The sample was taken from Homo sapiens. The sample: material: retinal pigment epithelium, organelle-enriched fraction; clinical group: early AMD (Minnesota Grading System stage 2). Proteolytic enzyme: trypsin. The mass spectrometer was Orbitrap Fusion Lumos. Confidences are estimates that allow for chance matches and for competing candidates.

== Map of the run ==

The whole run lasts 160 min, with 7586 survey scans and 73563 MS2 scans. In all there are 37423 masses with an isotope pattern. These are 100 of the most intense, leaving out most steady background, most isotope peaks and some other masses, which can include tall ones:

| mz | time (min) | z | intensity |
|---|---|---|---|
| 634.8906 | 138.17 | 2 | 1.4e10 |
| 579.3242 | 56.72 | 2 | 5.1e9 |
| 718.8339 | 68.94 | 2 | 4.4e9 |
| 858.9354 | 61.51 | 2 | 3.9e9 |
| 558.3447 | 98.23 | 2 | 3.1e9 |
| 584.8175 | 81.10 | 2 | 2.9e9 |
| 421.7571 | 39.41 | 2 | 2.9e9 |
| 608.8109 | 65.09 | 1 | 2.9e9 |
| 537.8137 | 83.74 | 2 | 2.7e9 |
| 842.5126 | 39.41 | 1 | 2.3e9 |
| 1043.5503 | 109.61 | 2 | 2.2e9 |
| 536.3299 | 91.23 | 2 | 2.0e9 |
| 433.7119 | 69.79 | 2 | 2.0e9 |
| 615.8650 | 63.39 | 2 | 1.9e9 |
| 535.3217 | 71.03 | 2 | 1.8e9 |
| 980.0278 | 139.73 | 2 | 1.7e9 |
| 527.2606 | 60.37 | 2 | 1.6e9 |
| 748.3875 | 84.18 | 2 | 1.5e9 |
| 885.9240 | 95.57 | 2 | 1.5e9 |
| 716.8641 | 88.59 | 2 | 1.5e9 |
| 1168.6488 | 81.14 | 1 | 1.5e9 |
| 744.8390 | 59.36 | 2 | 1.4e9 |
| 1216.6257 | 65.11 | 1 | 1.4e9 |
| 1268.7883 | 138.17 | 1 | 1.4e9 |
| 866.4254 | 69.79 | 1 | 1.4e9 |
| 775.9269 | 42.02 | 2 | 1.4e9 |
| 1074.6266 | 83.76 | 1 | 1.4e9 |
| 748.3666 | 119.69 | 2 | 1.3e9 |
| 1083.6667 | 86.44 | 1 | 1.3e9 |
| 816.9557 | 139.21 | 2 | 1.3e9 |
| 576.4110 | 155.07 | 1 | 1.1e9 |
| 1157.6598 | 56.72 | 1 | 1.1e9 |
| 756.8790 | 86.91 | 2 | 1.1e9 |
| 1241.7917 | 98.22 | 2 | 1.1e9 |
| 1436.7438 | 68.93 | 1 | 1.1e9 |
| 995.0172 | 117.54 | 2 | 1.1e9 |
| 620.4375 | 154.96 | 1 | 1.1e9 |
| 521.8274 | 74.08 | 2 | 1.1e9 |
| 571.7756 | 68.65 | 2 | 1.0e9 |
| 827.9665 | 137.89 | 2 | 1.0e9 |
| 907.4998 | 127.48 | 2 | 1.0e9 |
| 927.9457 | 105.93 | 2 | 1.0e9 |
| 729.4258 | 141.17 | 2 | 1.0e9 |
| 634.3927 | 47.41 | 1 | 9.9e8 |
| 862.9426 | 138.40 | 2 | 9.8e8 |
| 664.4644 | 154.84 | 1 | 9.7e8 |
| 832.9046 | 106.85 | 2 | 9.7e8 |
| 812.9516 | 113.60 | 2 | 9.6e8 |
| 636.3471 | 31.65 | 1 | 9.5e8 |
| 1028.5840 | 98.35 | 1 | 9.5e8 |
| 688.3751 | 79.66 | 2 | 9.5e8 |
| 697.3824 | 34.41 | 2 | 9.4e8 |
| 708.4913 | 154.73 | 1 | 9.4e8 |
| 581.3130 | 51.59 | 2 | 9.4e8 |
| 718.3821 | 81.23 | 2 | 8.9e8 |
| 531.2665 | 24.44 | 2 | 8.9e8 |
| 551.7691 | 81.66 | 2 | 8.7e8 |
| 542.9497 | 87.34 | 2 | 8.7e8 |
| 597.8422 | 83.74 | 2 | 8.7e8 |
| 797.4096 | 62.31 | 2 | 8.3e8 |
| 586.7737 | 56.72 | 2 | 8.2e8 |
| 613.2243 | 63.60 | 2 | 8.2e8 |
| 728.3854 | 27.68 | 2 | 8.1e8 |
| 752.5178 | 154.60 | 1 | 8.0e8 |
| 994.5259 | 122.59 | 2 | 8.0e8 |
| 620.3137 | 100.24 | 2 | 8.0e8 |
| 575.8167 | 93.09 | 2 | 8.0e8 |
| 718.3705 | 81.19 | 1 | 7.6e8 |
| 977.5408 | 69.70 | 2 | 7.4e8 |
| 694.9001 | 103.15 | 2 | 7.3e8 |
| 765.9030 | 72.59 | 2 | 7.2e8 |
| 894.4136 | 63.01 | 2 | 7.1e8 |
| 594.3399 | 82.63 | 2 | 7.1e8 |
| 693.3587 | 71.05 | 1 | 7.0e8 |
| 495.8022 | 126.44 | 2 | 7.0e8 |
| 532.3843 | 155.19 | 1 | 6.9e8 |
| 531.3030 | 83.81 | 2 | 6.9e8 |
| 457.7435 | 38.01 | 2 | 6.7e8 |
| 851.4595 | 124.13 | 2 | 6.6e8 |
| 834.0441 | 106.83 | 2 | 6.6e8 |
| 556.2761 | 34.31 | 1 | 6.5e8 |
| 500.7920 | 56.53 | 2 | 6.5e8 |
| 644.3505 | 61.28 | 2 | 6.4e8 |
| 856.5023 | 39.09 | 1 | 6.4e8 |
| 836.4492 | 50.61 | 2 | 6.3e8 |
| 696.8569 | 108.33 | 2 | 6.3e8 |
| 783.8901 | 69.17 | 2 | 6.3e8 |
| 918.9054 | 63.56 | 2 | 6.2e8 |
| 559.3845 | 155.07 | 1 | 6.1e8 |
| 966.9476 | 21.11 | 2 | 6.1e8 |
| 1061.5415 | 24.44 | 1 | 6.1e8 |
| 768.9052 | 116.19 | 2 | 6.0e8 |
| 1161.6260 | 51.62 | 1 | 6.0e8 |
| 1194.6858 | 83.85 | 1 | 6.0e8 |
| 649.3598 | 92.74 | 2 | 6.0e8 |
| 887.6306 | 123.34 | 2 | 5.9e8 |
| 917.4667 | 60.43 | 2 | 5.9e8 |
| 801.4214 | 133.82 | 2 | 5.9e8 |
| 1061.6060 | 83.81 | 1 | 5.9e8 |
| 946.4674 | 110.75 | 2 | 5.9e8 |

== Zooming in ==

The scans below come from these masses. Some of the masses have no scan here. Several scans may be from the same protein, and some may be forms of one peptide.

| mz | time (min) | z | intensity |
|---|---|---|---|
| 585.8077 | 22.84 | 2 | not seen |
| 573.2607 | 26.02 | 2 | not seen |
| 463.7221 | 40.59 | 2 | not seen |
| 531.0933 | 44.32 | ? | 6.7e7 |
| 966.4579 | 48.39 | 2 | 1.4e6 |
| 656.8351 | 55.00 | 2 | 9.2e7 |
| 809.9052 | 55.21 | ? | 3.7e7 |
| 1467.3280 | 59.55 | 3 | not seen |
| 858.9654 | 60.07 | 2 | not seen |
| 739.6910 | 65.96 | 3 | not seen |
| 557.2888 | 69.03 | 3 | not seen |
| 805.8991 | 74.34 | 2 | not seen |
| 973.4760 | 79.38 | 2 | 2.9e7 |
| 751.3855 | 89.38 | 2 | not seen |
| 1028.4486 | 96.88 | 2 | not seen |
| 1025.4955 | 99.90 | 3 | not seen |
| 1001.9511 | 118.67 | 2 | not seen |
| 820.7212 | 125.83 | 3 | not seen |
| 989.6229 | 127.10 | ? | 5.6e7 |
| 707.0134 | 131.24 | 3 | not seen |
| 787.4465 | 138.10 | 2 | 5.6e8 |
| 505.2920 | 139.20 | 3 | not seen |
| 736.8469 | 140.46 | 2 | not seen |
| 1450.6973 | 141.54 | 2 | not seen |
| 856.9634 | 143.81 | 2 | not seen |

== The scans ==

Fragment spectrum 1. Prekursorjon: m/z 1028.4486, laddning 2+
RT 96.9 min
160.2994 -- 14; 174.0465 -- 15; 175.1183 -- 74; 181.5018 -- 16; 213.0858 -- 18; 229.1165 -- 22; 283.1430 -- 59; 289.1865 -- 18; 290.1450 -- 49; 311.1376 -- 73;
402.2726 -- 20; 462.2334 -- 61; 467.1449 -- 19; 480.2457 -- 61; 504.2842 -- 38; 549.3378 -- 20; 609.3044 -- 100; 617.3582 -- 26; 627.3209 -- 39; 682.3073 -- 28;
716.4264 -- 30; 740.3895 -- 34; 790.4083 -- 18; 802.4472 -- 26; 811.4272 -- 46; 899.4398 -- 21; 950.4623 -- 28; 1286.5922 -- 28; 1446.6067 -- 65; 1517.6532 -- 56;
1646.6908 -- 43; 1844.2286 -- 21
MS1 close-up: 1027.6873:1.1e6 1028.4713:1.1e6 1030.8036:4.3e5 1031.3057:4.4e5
First choice: FYVEAC[Carbamidomethyl]D[Dehydrated]DGADDVLTIDR
How sure: unlikely, 25%
Next best: FYVEAC[Carbamidomethyl]DD[Dehydrated]GADDVLTIDR (unlikely, 25%); FYVEAC[Carbamidomethyl]DDGAD[Dehydrated]DVLTIDR (unlikely, 20%); FYVEAC[Carbamidomethyl]DDGADD[Dehydrated]VLTIDR (unlikely, 20%)
These differ only in where the modification sits.
From: Phosphatidylinositol-3-phosphatase SAC1 (SACM1L, Q9NTJ5)
Fragment annotation for the leading candidate:
y1 175.1183
b2 311.1376
y13 1446.6067
a2 283.1430
y14 1517.6532
y2 290.1450
y15 1646.6908
y6 716.4264
y12 1286.5922
y5 617.3582
int. VE 229.1165

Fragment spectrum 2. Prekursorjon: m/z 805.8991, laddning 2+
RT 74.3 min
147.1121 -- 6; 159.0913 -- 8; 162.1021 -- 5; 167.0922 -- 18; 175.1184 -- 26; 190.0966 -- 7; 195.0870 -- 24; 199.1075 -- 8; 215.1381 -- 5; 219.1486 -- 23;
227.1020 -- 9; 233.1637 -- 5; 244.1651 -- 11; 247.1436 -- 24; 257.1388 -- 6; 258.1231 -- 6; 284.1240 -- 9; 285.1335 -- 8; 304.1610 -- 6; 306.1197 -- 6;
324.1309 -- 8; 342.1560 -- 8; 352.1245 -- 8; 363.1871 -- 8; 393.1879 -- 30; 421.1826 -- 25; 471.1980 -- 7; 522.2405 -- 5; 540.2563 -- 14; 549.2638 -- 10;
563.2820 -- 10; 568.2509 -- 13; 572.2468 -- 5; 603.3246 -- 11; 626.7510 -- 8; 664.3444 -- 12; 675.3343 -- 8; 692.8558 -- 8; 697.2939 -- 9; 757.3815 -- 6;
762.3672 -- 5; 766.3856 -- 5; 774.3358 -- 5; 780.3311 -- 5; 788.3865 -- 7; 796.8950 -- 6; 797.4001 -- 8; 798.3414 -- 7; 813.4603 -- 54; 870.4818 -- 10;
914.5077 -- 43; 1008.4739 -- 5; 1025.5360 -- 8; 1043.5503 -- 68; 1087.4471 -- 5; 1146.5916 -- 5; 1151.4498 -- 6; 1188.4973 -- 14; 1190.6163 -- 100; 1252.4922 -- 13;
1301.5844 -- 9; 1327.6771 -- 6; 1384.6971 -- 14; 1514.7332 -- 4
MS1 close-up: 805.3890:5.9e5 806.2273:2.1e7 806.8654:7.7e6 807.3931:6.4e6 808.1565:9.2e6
First choice: unknown

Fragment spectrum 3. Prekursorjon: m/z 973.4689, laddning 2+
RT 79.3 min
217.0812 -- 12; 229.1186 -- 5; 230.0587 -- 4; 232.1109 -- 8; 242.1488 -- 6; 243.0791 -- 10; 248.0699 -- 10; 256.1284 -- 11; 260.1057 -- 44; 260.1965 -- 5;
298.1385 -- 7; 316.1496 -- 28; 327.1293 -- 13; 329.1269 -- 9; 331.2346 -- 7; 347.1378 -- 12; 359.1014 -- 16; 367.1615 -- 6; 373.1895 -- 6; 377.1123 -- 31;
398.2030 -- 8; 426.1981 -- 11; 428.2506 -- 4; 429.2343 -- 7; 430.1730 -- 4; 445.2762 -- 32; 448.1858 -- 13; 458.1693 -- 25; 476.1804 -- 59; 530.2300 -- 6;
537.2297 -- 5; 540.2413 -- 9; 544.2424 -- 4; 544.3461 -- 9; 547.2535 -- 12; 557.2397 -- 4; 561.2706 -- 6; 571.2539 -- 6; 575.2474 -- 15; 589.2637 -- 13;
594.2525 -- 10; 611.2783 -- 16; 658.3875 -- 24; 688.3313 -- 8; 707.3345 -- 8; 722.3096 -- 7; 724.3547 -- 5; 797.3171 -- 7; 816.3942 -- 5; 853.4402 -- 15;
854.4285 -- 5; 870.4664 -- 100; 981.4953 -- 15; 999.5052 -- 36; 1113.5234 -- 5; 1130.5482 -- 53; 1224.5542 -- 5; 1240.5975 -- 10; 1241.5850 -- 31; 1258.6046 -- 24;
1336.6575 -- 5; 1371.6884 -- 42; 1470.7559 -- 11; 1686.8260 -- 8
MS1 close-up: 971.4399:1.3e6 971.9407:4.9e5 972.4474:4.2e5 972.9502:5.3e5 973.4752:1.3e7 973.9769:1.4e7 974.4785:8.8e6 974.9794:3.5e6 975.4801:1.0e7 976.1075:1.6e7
First choice: VC[Carbamidomethyl]SEVLQMEPDNVNALK
How sure: confident, 99%
From: DnaJ homolog subfamily C member 3 (DNAJC3, Q13217)
Fragment annotation:
y8 870.4664
b4 476.1804
y10 1130.5482
b2 260.1057
y12 1371.6884
y9 999.5052
y4 445.2762
int. C[Carbamidomethyl]SE 377.1123
y11-17 1241.5850
int. SEV 316.1496
b4-18 458.1693
y6 658.3875
y11 1258.6046
int. PDNVNA 611.2783
int. C[Carbamidomethyl]SE-18 359.1014
y8-17 853.4402
y9-18 981.4953
b5 575.2474
a4 448.1858
int. PDN 327.1293
int. SE 217.0812
b3 347.1378
a5 547.2535
int. PDNV 426.1981
y13 1470.7559
y11-18 1240.5975
int. C[Carbamidomethyl]S 248.0699
y5 544.3461
int. PDNVN 540.2413
b3-18 329.1269
a2 232.1109
b6 688.3313
y15 1686.8260
y3 331.2346
int. SEVL 429.2343
int. SEV-18 298.1385
int. LQ 242.1488
int. LQM 373.1895
y10-17 1113.5234
b7 816.3942
int. EV 229.1186
y2 260.1965
b5-18 557.2397
int. C[Carbamidomethyl]S-18 230.0587
y4-17 428.2506

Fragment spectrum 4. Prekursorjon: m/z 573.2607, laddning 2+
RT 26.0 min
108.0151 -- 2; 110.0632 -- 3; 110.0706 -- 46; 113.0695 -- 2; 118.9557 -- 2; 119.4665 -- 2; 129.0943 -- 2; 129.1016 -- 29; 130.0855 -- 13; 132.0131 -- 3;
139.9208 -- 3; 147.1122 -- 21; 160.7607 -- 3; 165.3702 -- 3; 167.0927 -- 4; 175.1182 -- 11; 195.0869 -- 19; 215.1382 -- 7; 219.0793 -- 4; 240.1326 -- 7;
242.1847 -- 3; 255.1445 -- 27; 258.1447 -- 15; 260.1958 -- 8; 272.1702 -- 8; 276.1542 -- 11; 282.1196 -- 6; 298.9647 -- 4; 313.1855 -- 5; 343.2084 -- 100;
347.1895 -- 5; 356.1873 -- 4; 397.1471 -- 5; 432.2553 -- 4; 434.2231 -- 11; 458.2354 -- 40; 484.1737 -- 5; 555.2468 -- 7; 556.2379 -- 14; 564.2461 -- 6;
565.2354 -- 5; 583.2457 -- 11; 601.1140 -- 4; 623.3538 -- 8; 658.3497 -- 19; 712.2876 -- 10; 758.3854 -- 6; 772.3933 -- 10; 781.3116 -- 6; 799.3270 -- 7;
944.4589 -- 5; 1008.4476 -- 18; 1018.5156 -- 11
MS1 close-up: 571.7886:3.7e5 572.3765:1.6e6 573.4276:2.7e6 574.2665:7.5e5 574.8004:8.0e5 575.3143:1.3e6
First choice: HGSDSVESAEK
How sure: probable, 90%
From: Nucleoside diphosphate kinase A (NME1, P15531)
Fragment annotation:
H immonium 110.0706
y1-18 129.1016
y1 147.1122
b2 195.0869
y10 1008.4476
y2-18 258.1447
y1-17 130.0855
y2 276.1542
y4 434.2231
b6 583.2457
b7 712.2876
a6 555.2468
b8 799.3270
precursor-18^2+ 564.2461
b8-18 781.3116
b3 282.1196
b6-18 565.2354
b4 397.1471
b5 484.1737
y3 347.1895
a2 167.0927

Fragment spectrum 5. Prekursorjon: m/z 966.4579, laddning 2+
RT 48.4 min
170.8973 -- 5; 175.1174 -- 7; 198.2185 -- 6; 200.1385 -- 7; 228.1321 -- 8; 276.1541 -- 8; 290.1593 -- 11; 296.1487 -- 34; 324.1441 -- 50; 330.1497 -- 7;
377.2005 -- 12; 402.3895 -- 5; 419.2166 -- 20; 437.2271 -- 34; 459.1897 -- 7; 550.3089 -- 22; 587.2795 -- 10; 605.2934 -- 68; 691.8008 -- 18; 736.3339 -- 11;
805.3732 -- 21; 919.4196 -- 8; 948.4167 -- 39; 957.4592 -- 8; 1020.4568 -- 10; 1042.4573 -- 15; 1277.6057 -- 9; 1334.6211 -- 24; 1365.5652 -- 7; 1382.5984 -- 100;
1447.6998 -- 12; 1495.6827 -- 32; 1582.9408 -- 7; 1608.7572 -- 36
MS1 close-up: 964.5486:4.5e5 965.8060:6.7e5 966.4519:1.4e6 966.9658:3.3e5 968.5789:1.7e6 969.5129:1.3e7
First choice: HWILPQDYD[Dehydrated]HAQAEAR
How sure: unlikely, 30%
From: Reticulocalbin-1 (RCN1, Q15293), if the peptide is right
Fragment annotation:
y12 1382.5984
b2 324.1441
y14 1608.7572
a2 296.1487
b3 437.2271
y13 1495.6827
b4 550.3089
b3-18 419.2166
y12^2+ 691.8008
y9 1042.4573
precursor-18^2+ 957.4592
y12-17 1365.5652
y1 175.1174

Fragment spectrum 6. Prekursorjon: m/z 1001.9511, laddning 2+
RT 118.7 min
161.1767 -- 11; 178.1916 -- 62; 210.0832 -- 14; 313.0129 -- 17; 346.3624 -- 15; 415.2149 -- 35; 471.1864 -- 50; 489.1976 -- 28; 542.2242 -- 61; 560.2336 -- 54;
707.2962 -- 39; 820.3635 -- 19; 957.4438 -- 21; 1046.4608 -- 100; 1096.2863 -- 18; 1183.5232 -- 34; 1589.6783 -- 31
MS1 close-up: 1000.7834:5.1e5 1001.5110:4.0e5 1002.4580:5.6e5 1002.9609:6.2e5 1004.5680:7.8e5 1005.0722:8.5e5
First choice: [Glu->pyro-Glu]-EEFTAFLHPEEFEHMK
How sure: possible, 40%
From: Reticulocalbin-1 (RCN1, Q15293), if the peptide is right
Fragment annotation:
y8 1046.4608
b5-18 542.2242
b5 560.2336
b4-18 471.1864
b6 707.2962
y3 415.2149
b10 1183.5232
b4 489.1976
b8 957.4438
y6 820.3635

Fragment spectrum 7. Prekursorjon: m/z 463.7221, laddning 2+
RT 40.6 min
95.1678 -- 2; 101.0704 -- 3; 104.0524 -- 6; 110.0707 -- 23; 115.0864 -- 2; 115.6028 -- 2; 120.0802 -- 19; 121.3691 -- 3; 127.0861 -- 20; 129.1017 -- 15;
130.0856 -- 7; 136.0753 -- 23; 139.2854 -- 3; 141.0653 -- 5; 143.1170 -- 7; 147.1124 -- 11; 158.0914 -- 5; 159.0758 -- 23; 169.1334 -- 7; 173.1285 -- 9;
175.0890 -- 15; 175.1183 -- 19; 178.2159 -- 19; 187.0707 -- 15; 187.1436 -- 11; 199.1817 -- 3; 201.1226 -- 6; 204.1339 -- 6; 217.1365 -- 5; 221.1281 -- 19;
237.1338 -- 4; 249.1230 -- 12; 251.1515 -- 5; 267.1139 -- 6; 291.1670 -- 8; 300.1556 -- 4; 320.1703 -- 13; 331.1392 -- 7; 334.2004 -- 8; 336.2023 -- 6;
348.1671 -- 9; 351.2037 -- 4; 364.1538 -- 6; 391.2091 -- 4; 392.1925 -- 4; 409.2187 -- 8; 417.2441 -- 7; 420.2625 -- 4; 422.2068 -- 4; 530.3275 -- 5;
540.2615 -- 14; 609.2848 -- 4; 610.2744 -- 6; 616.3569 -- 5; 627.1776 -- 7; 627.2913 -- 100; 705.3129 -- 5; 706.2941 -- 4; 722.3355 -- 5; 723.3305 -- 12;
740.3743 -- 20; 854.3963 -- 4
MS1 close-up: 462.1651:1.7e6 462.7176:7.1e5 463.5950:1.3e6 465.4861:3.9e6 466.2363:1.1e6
First choice: DAISMYAR
How sure: confident, 99%
From: Tetratricopeptide repeat protein 7A (TTC7A, Q9ULT0)
Fragment annotation:
y5 627.2913
a2 159.0758
Y immonium 136.0753
y6 740.3743
y1 175.1183
b2 187.0707
y4 540.2615
int. IS-28 173.1285
y3 409.2187
M immonium 104.0524
int. IS 201.1226
y1-17 158.0914
y3-18 391.2091
y5-18 609.2848
b3 300.1556
y3-17 392.1925

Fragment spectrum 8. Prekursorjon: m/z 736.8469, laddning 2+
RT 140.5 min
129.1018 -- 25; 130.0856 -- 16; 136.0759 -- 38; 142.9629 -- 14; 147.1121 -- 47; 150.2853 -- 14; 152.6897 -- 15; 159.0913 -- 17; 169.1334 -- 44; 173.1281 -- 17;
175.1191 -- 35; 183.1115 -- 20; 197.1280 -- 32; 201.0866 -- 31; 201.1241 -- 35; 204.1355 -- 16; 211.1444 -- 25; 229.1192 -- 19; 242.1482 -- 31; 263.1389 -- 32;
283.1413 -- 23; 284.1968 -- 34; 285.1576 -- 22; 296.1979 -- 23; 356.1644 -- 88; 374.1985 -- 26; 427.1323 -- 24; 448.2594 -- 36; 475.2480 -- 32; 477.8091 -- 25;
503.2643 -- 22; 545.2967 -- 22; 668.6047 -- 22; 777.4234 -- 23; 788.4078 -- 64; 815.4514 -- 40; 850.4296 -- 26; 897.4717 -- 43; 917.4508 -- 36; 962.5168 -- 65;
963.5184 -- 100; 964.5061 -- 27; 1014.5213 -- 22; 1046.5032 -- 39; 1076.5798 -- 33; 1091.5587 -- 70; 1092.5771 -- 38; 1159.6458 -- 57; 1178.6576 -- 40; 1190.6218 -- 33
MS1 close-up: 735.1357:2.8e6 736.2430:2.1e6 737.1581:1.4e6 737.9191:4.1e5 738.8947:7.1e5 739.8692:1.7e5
First choice: [Gln->pyro-Glu]-QLMAEEGPWGLMK
How sure: confident, 99%
From: Solute carrier family 25 member 44 (SLC25A44, Q96H78)
Fragment annotation:
b3 356.1644
y7 788.4078
y1 147.1121
y9 1046.5032
y8 917.4508
y4 448.2594
a2 197.1280
y1-18 129.1018
W immonium 159.0913
y1-17 130.0856

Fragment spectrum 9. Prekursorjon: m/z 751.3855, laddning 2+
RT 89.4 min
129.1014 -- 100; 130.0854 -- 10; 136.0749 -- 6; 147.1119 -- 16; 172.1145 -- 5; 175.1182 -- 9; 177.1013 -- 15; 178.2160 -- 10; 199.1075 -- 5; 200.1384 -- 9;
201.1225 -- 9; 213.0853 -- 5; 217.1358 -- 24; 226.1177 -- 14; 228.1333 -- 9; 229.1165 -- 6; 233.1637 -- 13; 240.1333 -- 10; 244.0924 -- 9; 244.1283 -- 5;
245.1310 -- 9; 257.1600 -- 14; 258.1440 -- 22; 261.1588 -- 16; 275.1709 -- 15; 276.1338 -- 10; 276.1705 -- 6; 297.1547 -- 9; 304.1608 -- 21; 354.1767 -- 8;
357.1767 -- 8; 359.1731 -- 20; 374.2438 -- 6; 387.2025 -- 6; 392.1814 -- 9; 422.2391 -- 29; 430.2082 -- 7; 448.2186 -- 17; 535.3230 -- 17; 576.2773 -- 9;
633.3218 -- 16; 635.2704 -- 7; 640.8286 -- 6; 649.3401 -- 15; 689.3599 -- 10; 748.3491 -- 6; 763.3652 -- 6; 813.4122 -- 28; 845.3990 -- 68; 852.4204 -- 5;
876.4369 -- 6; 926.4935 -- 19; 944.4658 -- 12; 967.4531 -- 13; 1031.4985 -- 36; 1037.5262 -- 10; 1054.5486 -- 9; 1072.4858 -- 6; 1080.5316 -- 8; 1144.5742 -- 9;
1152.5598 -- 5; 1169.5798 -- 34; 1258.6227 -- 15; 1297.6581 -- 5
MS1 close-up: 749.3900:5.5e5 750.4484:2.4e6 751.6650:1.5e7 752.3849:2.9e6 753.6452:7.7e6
First choice: GFKDQIYDIFQK
How sure: confident, 99%
From: Eukaryotic initiation factor 4A-I (EIF4A1, P60842)
Fragment annotation:
y1-18 129.1014
y9 1169.5798
y3 422.2391
y6 813.4122
y2-17 258.1440
y7 926.4935
b4 448.2186
y4 535.3230
y5-17 633.3218
y1 147.1119
y2 275.1709
a2 177.1013
y10^2+ 649.3401
y2-18 257.1600
b8 967.4531
b6 689.3599
y1-17 130.0854
y8-17 1037.5262
int. IYD 392.1814
b5 576.2773
y8 1054.5486
int. DQI 357.1767
b9 1080.5316
b4-18 430.2082
Y immonium 136.0749
y10-17^2+ 640.8286
b7 852.4204
y9-17 1152.5598
Likely interfering peptide: MINLSVPDTIDER, charge 2, m/z 751.88; its peaks: y1 175.1182, b2 245.1310, y2 304.1608, b3 359.1731, y6 748.3491, y7 845.3990, y8 944.4658, y9 1031.4985, y10 1144.5742, y11 1258.6227

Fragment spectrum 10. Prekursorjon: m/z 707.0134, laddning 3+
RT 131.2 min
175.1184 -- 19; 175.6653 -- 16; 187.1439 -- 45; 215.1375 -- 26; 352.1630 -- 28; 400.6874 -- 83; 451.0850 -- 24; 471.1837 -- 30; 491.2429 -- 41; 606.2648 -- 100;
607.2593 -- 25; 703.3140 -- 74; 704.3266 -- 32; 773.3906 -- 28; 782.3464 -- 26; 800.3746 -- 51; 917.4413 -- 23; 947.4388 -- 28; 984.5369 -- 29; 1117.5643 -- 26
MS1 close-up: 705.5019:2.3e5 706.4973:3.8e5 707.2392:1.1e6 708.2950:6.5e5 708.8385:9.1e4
First choice: TLMSAEANLAGLFPPN[Deamidated]GMQR
How sure: probable, 90%
From: Lysosomal acid phosphatase (ACP2, P11117)
Fragment annotation:
y5 606.2648
y7^2+ 400.6874
y6 703.3140
y7 800.3746
a2 187.1439
y4 491.2429
b7 704.3266
y8 947.4388
y6^2+ 352.1630
b2 215.1375
y10 1117.5643
y1 175.1184

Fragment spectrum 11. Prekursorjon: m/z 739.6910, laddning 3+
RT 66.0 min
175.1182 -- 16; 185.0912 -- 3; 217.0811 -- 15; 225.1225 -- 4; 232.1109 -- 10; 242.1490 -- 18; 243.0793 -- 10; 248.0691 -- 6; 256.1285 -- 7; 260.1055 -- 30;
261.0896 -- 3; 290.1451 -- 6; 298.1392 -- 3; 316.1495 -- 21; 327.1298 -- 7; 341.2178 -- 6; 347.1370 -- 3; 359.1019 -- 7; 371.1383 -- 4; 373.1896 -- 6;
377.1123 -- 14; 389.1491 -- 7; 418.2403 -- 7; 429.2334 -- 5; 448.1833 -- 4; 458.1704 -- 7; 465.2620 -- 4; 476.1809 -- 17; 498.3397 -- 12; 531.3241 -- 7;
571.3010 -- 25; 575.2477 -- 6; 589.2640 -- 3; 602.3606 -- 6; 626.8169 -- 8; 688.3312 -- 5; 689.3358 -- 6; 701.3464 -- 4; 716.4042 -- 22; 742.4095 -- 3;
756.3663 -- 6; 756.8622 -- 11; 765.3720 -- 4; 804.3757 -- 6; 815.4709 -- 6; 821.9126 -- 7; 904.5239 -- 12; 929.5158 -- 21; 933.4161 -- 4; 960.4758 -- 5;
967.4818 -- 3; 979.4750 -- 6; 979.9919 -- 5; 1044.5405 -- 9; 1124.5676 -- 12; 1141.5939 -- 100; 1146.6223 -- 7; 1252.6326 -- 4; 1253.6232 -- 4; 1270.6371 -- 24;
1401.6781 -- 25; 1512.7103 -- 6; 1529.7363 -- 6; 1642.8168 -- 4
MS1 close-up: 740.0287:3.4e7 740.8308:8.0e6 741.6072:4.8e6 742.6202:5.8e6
Against scan 3, the neutral mass is about 271.13 Da heavier. Recurring here: scan 3's b2, b3, b4, b5 and b6. Moved by the same mass: scan 3's y2 to 531.3241 (y4 here), y3 to 602.3606 (y5 here), y4 to 716.4042 (y6 here), y5 to 815.4709 (y7 here), y6 to 929.5158 (y8 here).
First choice: VC[Carbamidomethyl]SEVLQMEPDNVNALKDR
How sure: confident, 99%
From: DnaJ homolog subfamily C member 3 (DNAJC3, Q13217)
Fragment annotation:
y10 1141.5939
b2 260.1055
y12 1401.6781
y10^2+ 571.3010
y11 1270.6371
y6 716.4042
y8 929.5158
int. SEV 316.1495
int. LQ 242.1490
b4 476.1809
y1 175.1182
int. SE 217.0811
int. C[Carbamidomethyl]SE 377.1123
y10-17 1124.5676
y13-17^2+ 756.8622
int. ME-18 243.0793
a2 232.1109
y9 1044.5405
y11-18^2+ 626.8169
int. C[Carbamidomethyl]SE-18 359.1019
int. PDN 327.1298
b4-18 458.1704
y3 418.2403
y14^2+ 821.9126
int. QME 389.1491
y4 531.3241
b5 575.2477
y5 602.3606
int. C[Carbamidomethyl]S 248.0691
y13-17 1512.7103
y13 1529.7363
y17^2+ 979.4750
y13-18^2+ 756.3663
int. VLQ 341.2178
y2 290.1451
y7 815.4709
int. LQM 373.1896
int. SEVL 429.2334
b6 688.3312
int. QME-18 371.1383
y11-18 1252.6326
y13^2+ 765.3720
a4 448.1833
y14 1642.8168
y12^2+ 701.3464
y8^2+ 465.2620
int. ME 261.0896
int. SEV-18 298.1392
b3 347.1370

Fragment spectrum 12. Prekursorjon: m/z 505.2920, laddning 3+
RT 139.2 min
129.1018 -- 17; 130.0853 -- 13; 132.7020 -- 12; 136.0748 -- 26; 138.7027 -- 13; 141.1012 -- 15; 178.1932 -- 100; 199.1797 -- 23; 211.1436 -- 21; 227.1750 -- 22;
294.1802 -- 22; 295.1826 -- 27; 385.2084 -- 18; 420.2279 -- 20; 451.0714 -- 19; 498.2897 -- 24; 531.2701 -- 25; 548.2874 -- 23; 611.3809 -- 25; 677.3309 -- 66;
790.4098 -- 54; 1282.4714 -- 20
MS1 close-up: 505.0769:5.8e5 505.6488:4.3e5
First choice: LLLAEALLEQC[Carbamidomethyl]LK
How sure: confident, 99%
From: Tetratricopeptide repeat protein 7A (TTC7A, Q9ULT0)
Fragment annotation:
y5 677.3309
y6 790.4098
y4-17 531.2701
b6 611.3809
a2 199.1797
y4 548.2874
b2 227.1750
y3 420.2279
int. LAEA 385.2084
y1-18 129.1018
y1-17 130.0853

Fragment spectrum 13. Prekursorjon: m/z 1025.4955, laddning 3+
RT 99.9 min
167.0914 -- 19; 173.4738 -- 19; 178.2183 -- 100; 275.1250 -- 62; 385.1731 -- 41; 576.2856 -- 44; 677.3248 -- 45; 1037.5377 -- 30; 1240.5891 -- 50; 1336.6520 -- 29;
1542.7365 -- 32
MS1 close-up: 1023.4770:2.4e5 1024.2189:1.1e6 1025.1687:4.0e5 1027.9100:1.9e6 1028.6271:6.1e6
First choice: HHQHALDVVNMAITEHPENFNLMFTK with an M+1 precursor
How sure: possible, 60%
From: Tetratricopeptide repeat protein 7A (TTC7A, Q9ULT0), if the peptide is right
Fragment annotation:
b2 275.1250
y10 1240.5891
b12^2+ 677.3248
b10^2+ 576.2856
b3-18 385.1731
b9 1037.5377

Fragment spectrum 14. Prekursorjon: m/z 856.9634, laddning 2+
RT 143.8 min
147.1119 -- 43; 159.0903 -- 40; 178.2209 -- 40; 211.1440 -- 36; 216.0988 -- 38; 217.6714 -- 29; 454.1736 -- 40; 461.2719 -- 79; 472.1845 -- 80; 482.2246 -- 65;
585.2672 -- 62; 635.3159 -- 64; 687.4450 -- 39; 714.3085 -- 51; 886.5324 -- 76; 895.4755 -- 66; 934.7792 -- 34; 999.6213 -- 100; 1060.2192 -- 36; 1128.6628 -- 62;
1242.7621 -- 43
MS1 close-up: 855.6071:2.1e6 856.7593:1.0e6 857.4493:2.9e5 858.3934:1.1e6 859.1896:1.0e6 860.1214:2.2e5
First choice: C[Carbamidomethyl]ISQ[Ammonia-loss]LELAQLIGTGVK
How sure: possible, 40%
From: Brefeldin A-inhibited guanine nucleotide-exchange protein 2 (ARFGEF2, Q9Y6D5) (or a close relative), if the peptide is right
Fragment annotation:
y10 999.6213
b4 472.1845
y5 461.2719
y9 886.5324
b5 585.2672
y11 1128.6628
b6 714.3085
y1 147.1119
b4-18 454.1736
y7 687.4450
int. GTG 216.0988

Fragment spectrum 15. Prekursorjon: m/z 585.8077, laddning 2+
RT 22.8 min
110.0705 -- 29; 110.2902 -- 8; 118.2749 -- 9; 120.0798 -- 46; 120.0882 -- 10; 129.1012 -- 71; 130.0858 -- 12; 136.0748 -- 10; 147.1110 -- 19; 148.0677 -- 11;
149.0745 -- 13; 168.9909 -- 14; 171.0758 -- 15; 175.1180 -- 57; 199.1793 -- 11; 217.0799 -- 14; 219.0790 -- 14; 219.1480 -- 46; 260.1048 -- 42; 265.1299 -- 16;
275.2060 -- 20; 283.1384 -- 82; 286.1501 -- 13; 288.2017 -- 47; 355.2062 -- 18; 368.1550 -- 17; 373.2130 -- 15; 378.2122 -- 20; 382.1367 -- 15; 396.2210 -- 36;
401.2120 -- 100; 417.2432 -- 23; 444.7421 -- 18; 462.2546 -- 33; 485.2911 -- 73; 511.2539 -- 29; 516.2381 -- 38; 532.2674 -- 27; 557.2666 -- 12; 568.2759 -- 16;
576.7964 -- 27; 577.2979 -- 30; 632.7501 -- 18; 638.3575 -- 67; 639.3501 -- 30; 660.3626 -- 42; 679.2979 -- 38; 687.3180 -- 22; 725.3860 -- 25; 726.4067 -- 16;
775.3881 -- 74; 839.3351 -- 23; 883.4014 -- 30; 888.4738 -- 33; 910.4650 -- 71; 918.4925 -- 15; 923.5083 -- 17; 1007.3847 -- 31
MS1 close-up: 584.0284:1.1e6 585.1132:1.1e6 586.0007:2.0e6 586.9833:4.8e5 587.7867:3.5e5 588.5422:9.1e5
First choice: D[Dehydrated]GKLDKDEIR
How sure: probable, 85%
From: Reticulocalbin-1 (RCN1, Q15293)
Fragment annotation:
b3 283.1384
y6 775.3881
y1 175.1180
y2 288.2017
y5 660.3626
b4 396.2210
y7 888.4738
b6 639.3501
b8 883.4014
precursor-17^2+ 577.2979
b5 511.2539
precursor-18^2+ 576.7964
y4 532.2674
y3 417.2432
b4-18 378.2122
y7^2+ 444.7421
b3-18 265.1299

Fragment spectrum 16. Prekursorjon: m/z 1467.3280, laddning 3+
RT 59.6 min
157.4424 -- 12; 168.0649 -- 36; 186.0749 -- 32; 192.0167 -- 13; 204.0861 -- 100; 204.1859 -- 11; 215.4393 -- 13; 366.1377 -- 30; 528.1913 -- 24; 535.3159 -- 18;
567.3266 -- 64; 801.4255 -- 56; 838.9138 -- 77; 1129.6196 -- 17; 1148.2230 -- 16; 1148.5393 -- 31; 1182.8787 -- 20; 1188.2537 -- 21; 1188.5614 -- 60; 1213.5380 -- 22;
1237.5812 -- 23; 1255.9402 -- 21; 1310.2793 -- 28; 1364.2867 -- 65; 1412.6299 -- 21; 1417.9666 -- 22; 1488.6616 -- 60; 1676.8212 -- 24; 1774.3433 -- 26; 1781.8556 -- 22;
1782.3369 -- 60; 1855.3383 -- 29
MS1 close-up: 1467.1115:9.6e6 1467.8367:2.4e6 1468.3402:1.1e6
First choice: unidentified

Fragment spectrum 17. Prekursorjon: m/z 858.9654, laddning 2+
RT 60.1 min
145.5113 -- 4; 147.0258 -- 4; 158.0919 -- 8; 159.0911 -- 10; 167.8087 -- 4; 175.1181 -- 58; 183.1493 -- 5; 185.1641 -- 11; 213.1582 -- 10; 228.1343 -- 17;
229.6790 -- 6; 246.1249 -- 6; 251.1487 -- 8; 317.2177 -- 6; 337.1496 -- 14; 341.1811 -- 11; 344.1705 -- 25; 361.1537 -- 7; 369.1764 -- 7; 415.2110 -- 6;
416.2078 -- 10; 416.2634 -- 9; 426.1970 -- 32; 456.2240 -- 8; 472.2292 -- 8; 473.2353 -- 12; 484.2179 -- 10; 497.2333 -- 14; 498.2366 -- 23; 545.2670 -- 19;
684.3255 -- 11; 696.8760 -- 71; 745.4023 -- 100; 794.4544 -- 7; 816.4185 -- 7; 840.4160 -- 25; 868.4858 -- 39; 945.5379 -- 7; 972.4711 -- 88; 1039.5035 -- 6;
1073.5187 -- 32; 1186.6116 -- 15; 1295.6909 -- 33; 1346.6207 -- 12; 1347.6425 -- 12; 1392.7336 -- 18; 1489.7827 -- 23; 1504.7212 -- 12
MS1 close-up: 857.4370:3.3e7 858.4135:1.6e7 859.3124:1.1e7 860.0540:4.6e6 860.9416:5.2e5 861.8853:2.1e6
First choice: VQPPPTTQPLLPGSER
How sure: probable, 90%
From: Rho guanine nucleotide exchange factor 37 (ARHGEF37, A1IGU5)
Fragment annotation:
y14^2+ 745.4023
y13^2+ 696.8760
y1 175.1181
y8 868.4858
y12 1295.6909
y14 1489.7827
y5 545.2670
y13 1392.7336
b2 228.1343
y1-17 158.0919

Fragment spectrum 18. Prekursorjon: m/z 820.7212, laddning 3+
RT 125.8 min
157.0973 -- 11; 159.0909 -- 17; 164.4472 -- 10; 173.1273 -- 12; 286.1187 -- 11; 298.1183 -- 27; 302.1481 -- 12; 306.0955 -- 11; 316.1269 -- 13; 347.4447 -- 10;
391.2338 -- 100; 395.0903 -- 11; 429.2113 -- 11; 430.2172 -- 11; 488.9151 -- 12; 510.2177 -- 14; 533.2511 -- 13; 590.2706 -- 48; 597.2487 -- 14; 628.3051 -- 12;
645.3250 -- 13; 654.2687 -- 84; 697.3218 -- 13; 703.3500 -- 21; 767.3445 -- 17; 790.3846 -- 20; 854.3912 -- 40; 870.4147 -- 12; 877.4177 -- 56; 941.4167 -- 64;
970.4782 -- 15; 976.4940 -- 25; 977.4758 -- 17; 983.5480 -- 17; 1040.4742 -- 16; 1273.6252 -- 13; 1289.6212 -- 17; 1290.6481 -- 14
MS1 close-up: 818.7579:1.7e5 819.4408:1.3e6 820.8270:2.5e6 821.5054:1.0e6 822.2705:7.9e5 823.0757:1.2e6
First choice: GSEKPLEQTFATMVSSLGSGMM[Oxidation]R
How sure: possible, 50%
Next best: GSEKPLEQTFATMVSSLGSGM[Oxidation]MR (possible, 40%)
These differ only in where the modification sits.
From: Phosphatidylinositol-3-phosphatase SAC1 (SACM1L, Q9NTJ5)
Fragment annotation for the leading candidate:
y6 654.2687
y9 941.4167
y9-64 877.4177
y6-64 590.2706
y8 854.3912
y7-64 703.3500
y8-64 790.3846
b12 1289.6212
y7 767.3445
y10 1040.4742
b9 970.4782
y4 510.2177
y5 597.2487
y5-64 533.2511
b12^2+ 645.3250

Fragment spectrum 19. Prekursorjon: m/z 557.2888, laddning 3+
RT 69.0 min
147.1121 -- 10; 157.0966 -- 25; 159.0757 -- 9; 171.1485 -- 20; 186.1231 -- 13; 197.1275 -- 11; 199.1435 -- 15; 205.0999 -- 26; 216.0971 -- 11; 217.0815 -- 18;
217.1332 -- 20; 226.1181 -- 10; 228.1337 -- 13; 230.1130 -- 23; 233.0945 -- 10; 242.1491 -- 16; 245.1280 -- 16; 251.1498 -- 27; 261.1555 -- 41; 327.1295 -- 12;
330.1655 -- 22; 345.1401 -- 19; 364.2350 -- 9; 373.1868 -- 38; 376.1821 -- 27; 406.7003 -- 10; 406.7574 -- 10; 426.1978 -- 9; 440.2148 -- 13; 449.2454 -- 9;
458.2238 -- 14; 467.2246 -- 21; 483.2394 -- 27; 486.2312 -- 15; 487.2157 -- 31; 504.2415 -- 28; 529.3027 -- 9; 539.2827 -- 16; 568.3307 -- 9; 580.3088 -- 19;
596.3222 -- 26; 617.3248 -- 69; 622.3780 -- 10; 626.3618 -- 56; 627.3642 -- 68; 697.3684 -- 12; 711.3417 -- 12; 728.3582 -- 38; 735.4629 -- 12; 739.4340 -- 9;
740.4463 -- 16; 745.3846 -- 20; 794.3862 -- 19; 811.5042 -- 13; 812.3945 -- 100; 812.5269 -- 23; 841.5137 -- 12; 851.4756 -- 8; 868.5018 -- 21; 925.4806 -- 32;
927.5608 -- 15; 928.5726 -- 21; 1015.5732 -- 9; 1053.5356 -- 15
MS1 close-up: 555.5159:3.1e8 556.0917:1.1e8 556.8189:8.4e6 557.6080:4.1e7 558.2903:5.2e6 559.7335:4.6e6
First choice: TMLHLTDIQLQDNK
How sure: confident, 99%
From: Phosphatidylinositol-3-phosphatase SAC1 (SACM1L, Q9NTJ5)
Fragment annotation:
b7 812.3945
y5 617.3248
y2 261.1555
y6-17 728.3582
b8 925.4806
y4-17 487.2157
y4 504.2415
y3 376.1821
int. LH 251.1498
b4 483.2394
b5 596.3222
a2 205.0999
int. LTD 330.1655
int. HLTD 467.2246
y6 745.3846
b7-18 794.3862
int. TD 217.0815
int. IQ 242.1491
b9 1053.5356
y4-18 486.2312
int. TDIQ 458.2238
b6 697.3684
y1 147.1121
b7^2+ 406.7003
b2 233.0945
a5 568.3307
int. LHL 364.2350

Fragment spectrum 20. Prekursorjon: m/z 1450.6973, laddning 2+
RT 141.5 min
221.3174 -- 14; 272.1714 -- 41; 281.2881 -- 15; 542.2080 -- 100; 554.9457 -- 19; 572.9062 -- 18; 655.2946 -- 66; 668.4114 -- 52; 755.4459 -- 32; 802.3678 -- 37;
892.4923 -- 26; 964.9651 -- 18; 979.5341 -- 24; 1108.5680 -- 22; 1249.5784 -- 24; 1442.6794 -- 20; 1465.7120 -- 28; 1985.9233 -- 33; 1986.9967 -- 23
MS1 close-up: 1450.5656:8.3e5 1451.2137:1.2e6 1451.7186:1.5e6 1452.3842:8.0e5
First choice: [Gln->pyro-Glu]-QDSIDLFLGNYSVDELESHSPLSVPR
How sure: confident, 99%
From: Phosphatidylinositol-3-phosphatase SAC1 (SACM1L, Q9NTJ5)
Fragment annotation:
b5 542.2080
b6 655.2946
y6 668.4114
y2 272.1714
b7 802.3678
y18 1985.9233
y7 755.4459
y13 1465.7120
y8 892.4923
y9 979.5341
b11 1249.5784
y10 1108.5680
y17^2+ 964.9651

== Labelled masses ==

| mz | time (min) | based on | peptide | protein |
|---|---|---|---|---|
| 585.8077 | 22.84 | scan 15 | D[Dehydrated]GKLDKDEIR | RCN1 |
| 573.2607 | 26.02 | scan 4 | HGSDSVESAEK | NME1 |
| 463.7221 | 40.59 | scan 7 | DAISMYAR | TTC7A |
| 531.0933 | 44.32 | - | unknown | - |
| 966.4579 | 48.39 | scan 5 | HWILPQDYD[Dehydrated]HAQAEAR (only a guess) | RCN1, if the peptide is right |
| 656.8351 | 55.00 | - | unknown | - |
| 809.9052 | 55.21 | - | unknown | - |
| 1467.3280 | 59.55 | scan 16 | unknown | - |
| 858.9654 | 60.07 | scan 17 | VQPPPTTQPLLPGSER | ARHGEF37 |
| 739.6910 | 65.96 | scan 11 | VC[Carbamidomethyl]SEVLQMEPDNVNALKDR | DNAJC3 |
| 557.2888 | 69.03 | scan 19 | TMLHLTDIQLQDNK | SACM1L |
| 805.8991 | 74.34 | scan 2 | unknown | - |
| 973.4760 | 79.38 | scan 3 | VC[Carbamidomethyl]SEVLQMEPDNVNALK | DNAJC3 |
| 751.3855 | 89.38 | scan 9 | GFKDQIYDIFQK | EIF4A1 |
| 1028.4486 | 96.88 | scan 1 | FYVEAC[Carbamidomethyl]D[Dehydrated]DGADDVLTIDR (site uncertain) | SACM1L |
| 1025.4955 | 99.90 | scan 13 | HHQHALDVVNMAITEHPENFNLMFTK with an M+1 precursor (uncertain) | TTC7A, if the peptide is right |
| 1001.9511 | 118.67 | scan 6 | [Glu->pyro-Glu]-EEFTAFLHPEEFEHMK (only a guess) | RCN1, if the peptide is right |
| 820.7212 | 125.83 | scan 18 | GSEKPLEQTFATMVSSLGSGMM[Oxidation]R (site uncertain) | SACM1L |
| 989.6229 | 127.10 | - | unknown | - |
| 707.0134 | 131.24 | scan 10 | TLMSAEANLAGLFPPN[Deamidated]GMQR | ACP2 |
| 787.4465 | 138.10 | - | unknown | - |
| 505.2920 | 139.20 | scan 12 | LLLAEALLEQC[Carbamidomethyl]LK | TTC7A |
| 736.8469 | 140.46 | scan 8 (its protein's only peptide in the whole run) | [Gln->pyro-Glu]-QLMAEEGPWGLMK | SLC25A44 (rests on one peptide) |
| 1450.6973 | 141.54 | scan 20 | [Gln->pyro-Glu]-QDSIDLFLGNYSVDELESHSPLSVPR | SACM1L |
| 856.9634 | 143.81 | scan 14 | C[Carbamidomethyl]ISQ[Ammonia-loss]LELAQLIGTGVK (only a guess) | ARFGEF2 (or a close relative), if the peptide is right |

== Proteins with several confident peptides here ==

- Scans 1, 18, 19 and 20: 4 peptides of Phosphatidylinositol-3-phosphatase SAC1 (SACM1L, Q9NTJ5). These scans cover residues 18-35, 103-116, 312-334 and 492-517 of its 587 residues.
- Scans 3 and 11: 2 peptides of DnaJ homolog subfamily C member 3 (DNAJC3, Q13217). These scans cover residues 328-346 of its 504 residues.
- Scans 7 and 12: 2 peptides of Tetratricopeptide repeat protein 7A (TTC7A, Q9ULT0). These scans cover residues 67-79 and 139-146 of its 858 residues. Scan 13 may belong here too.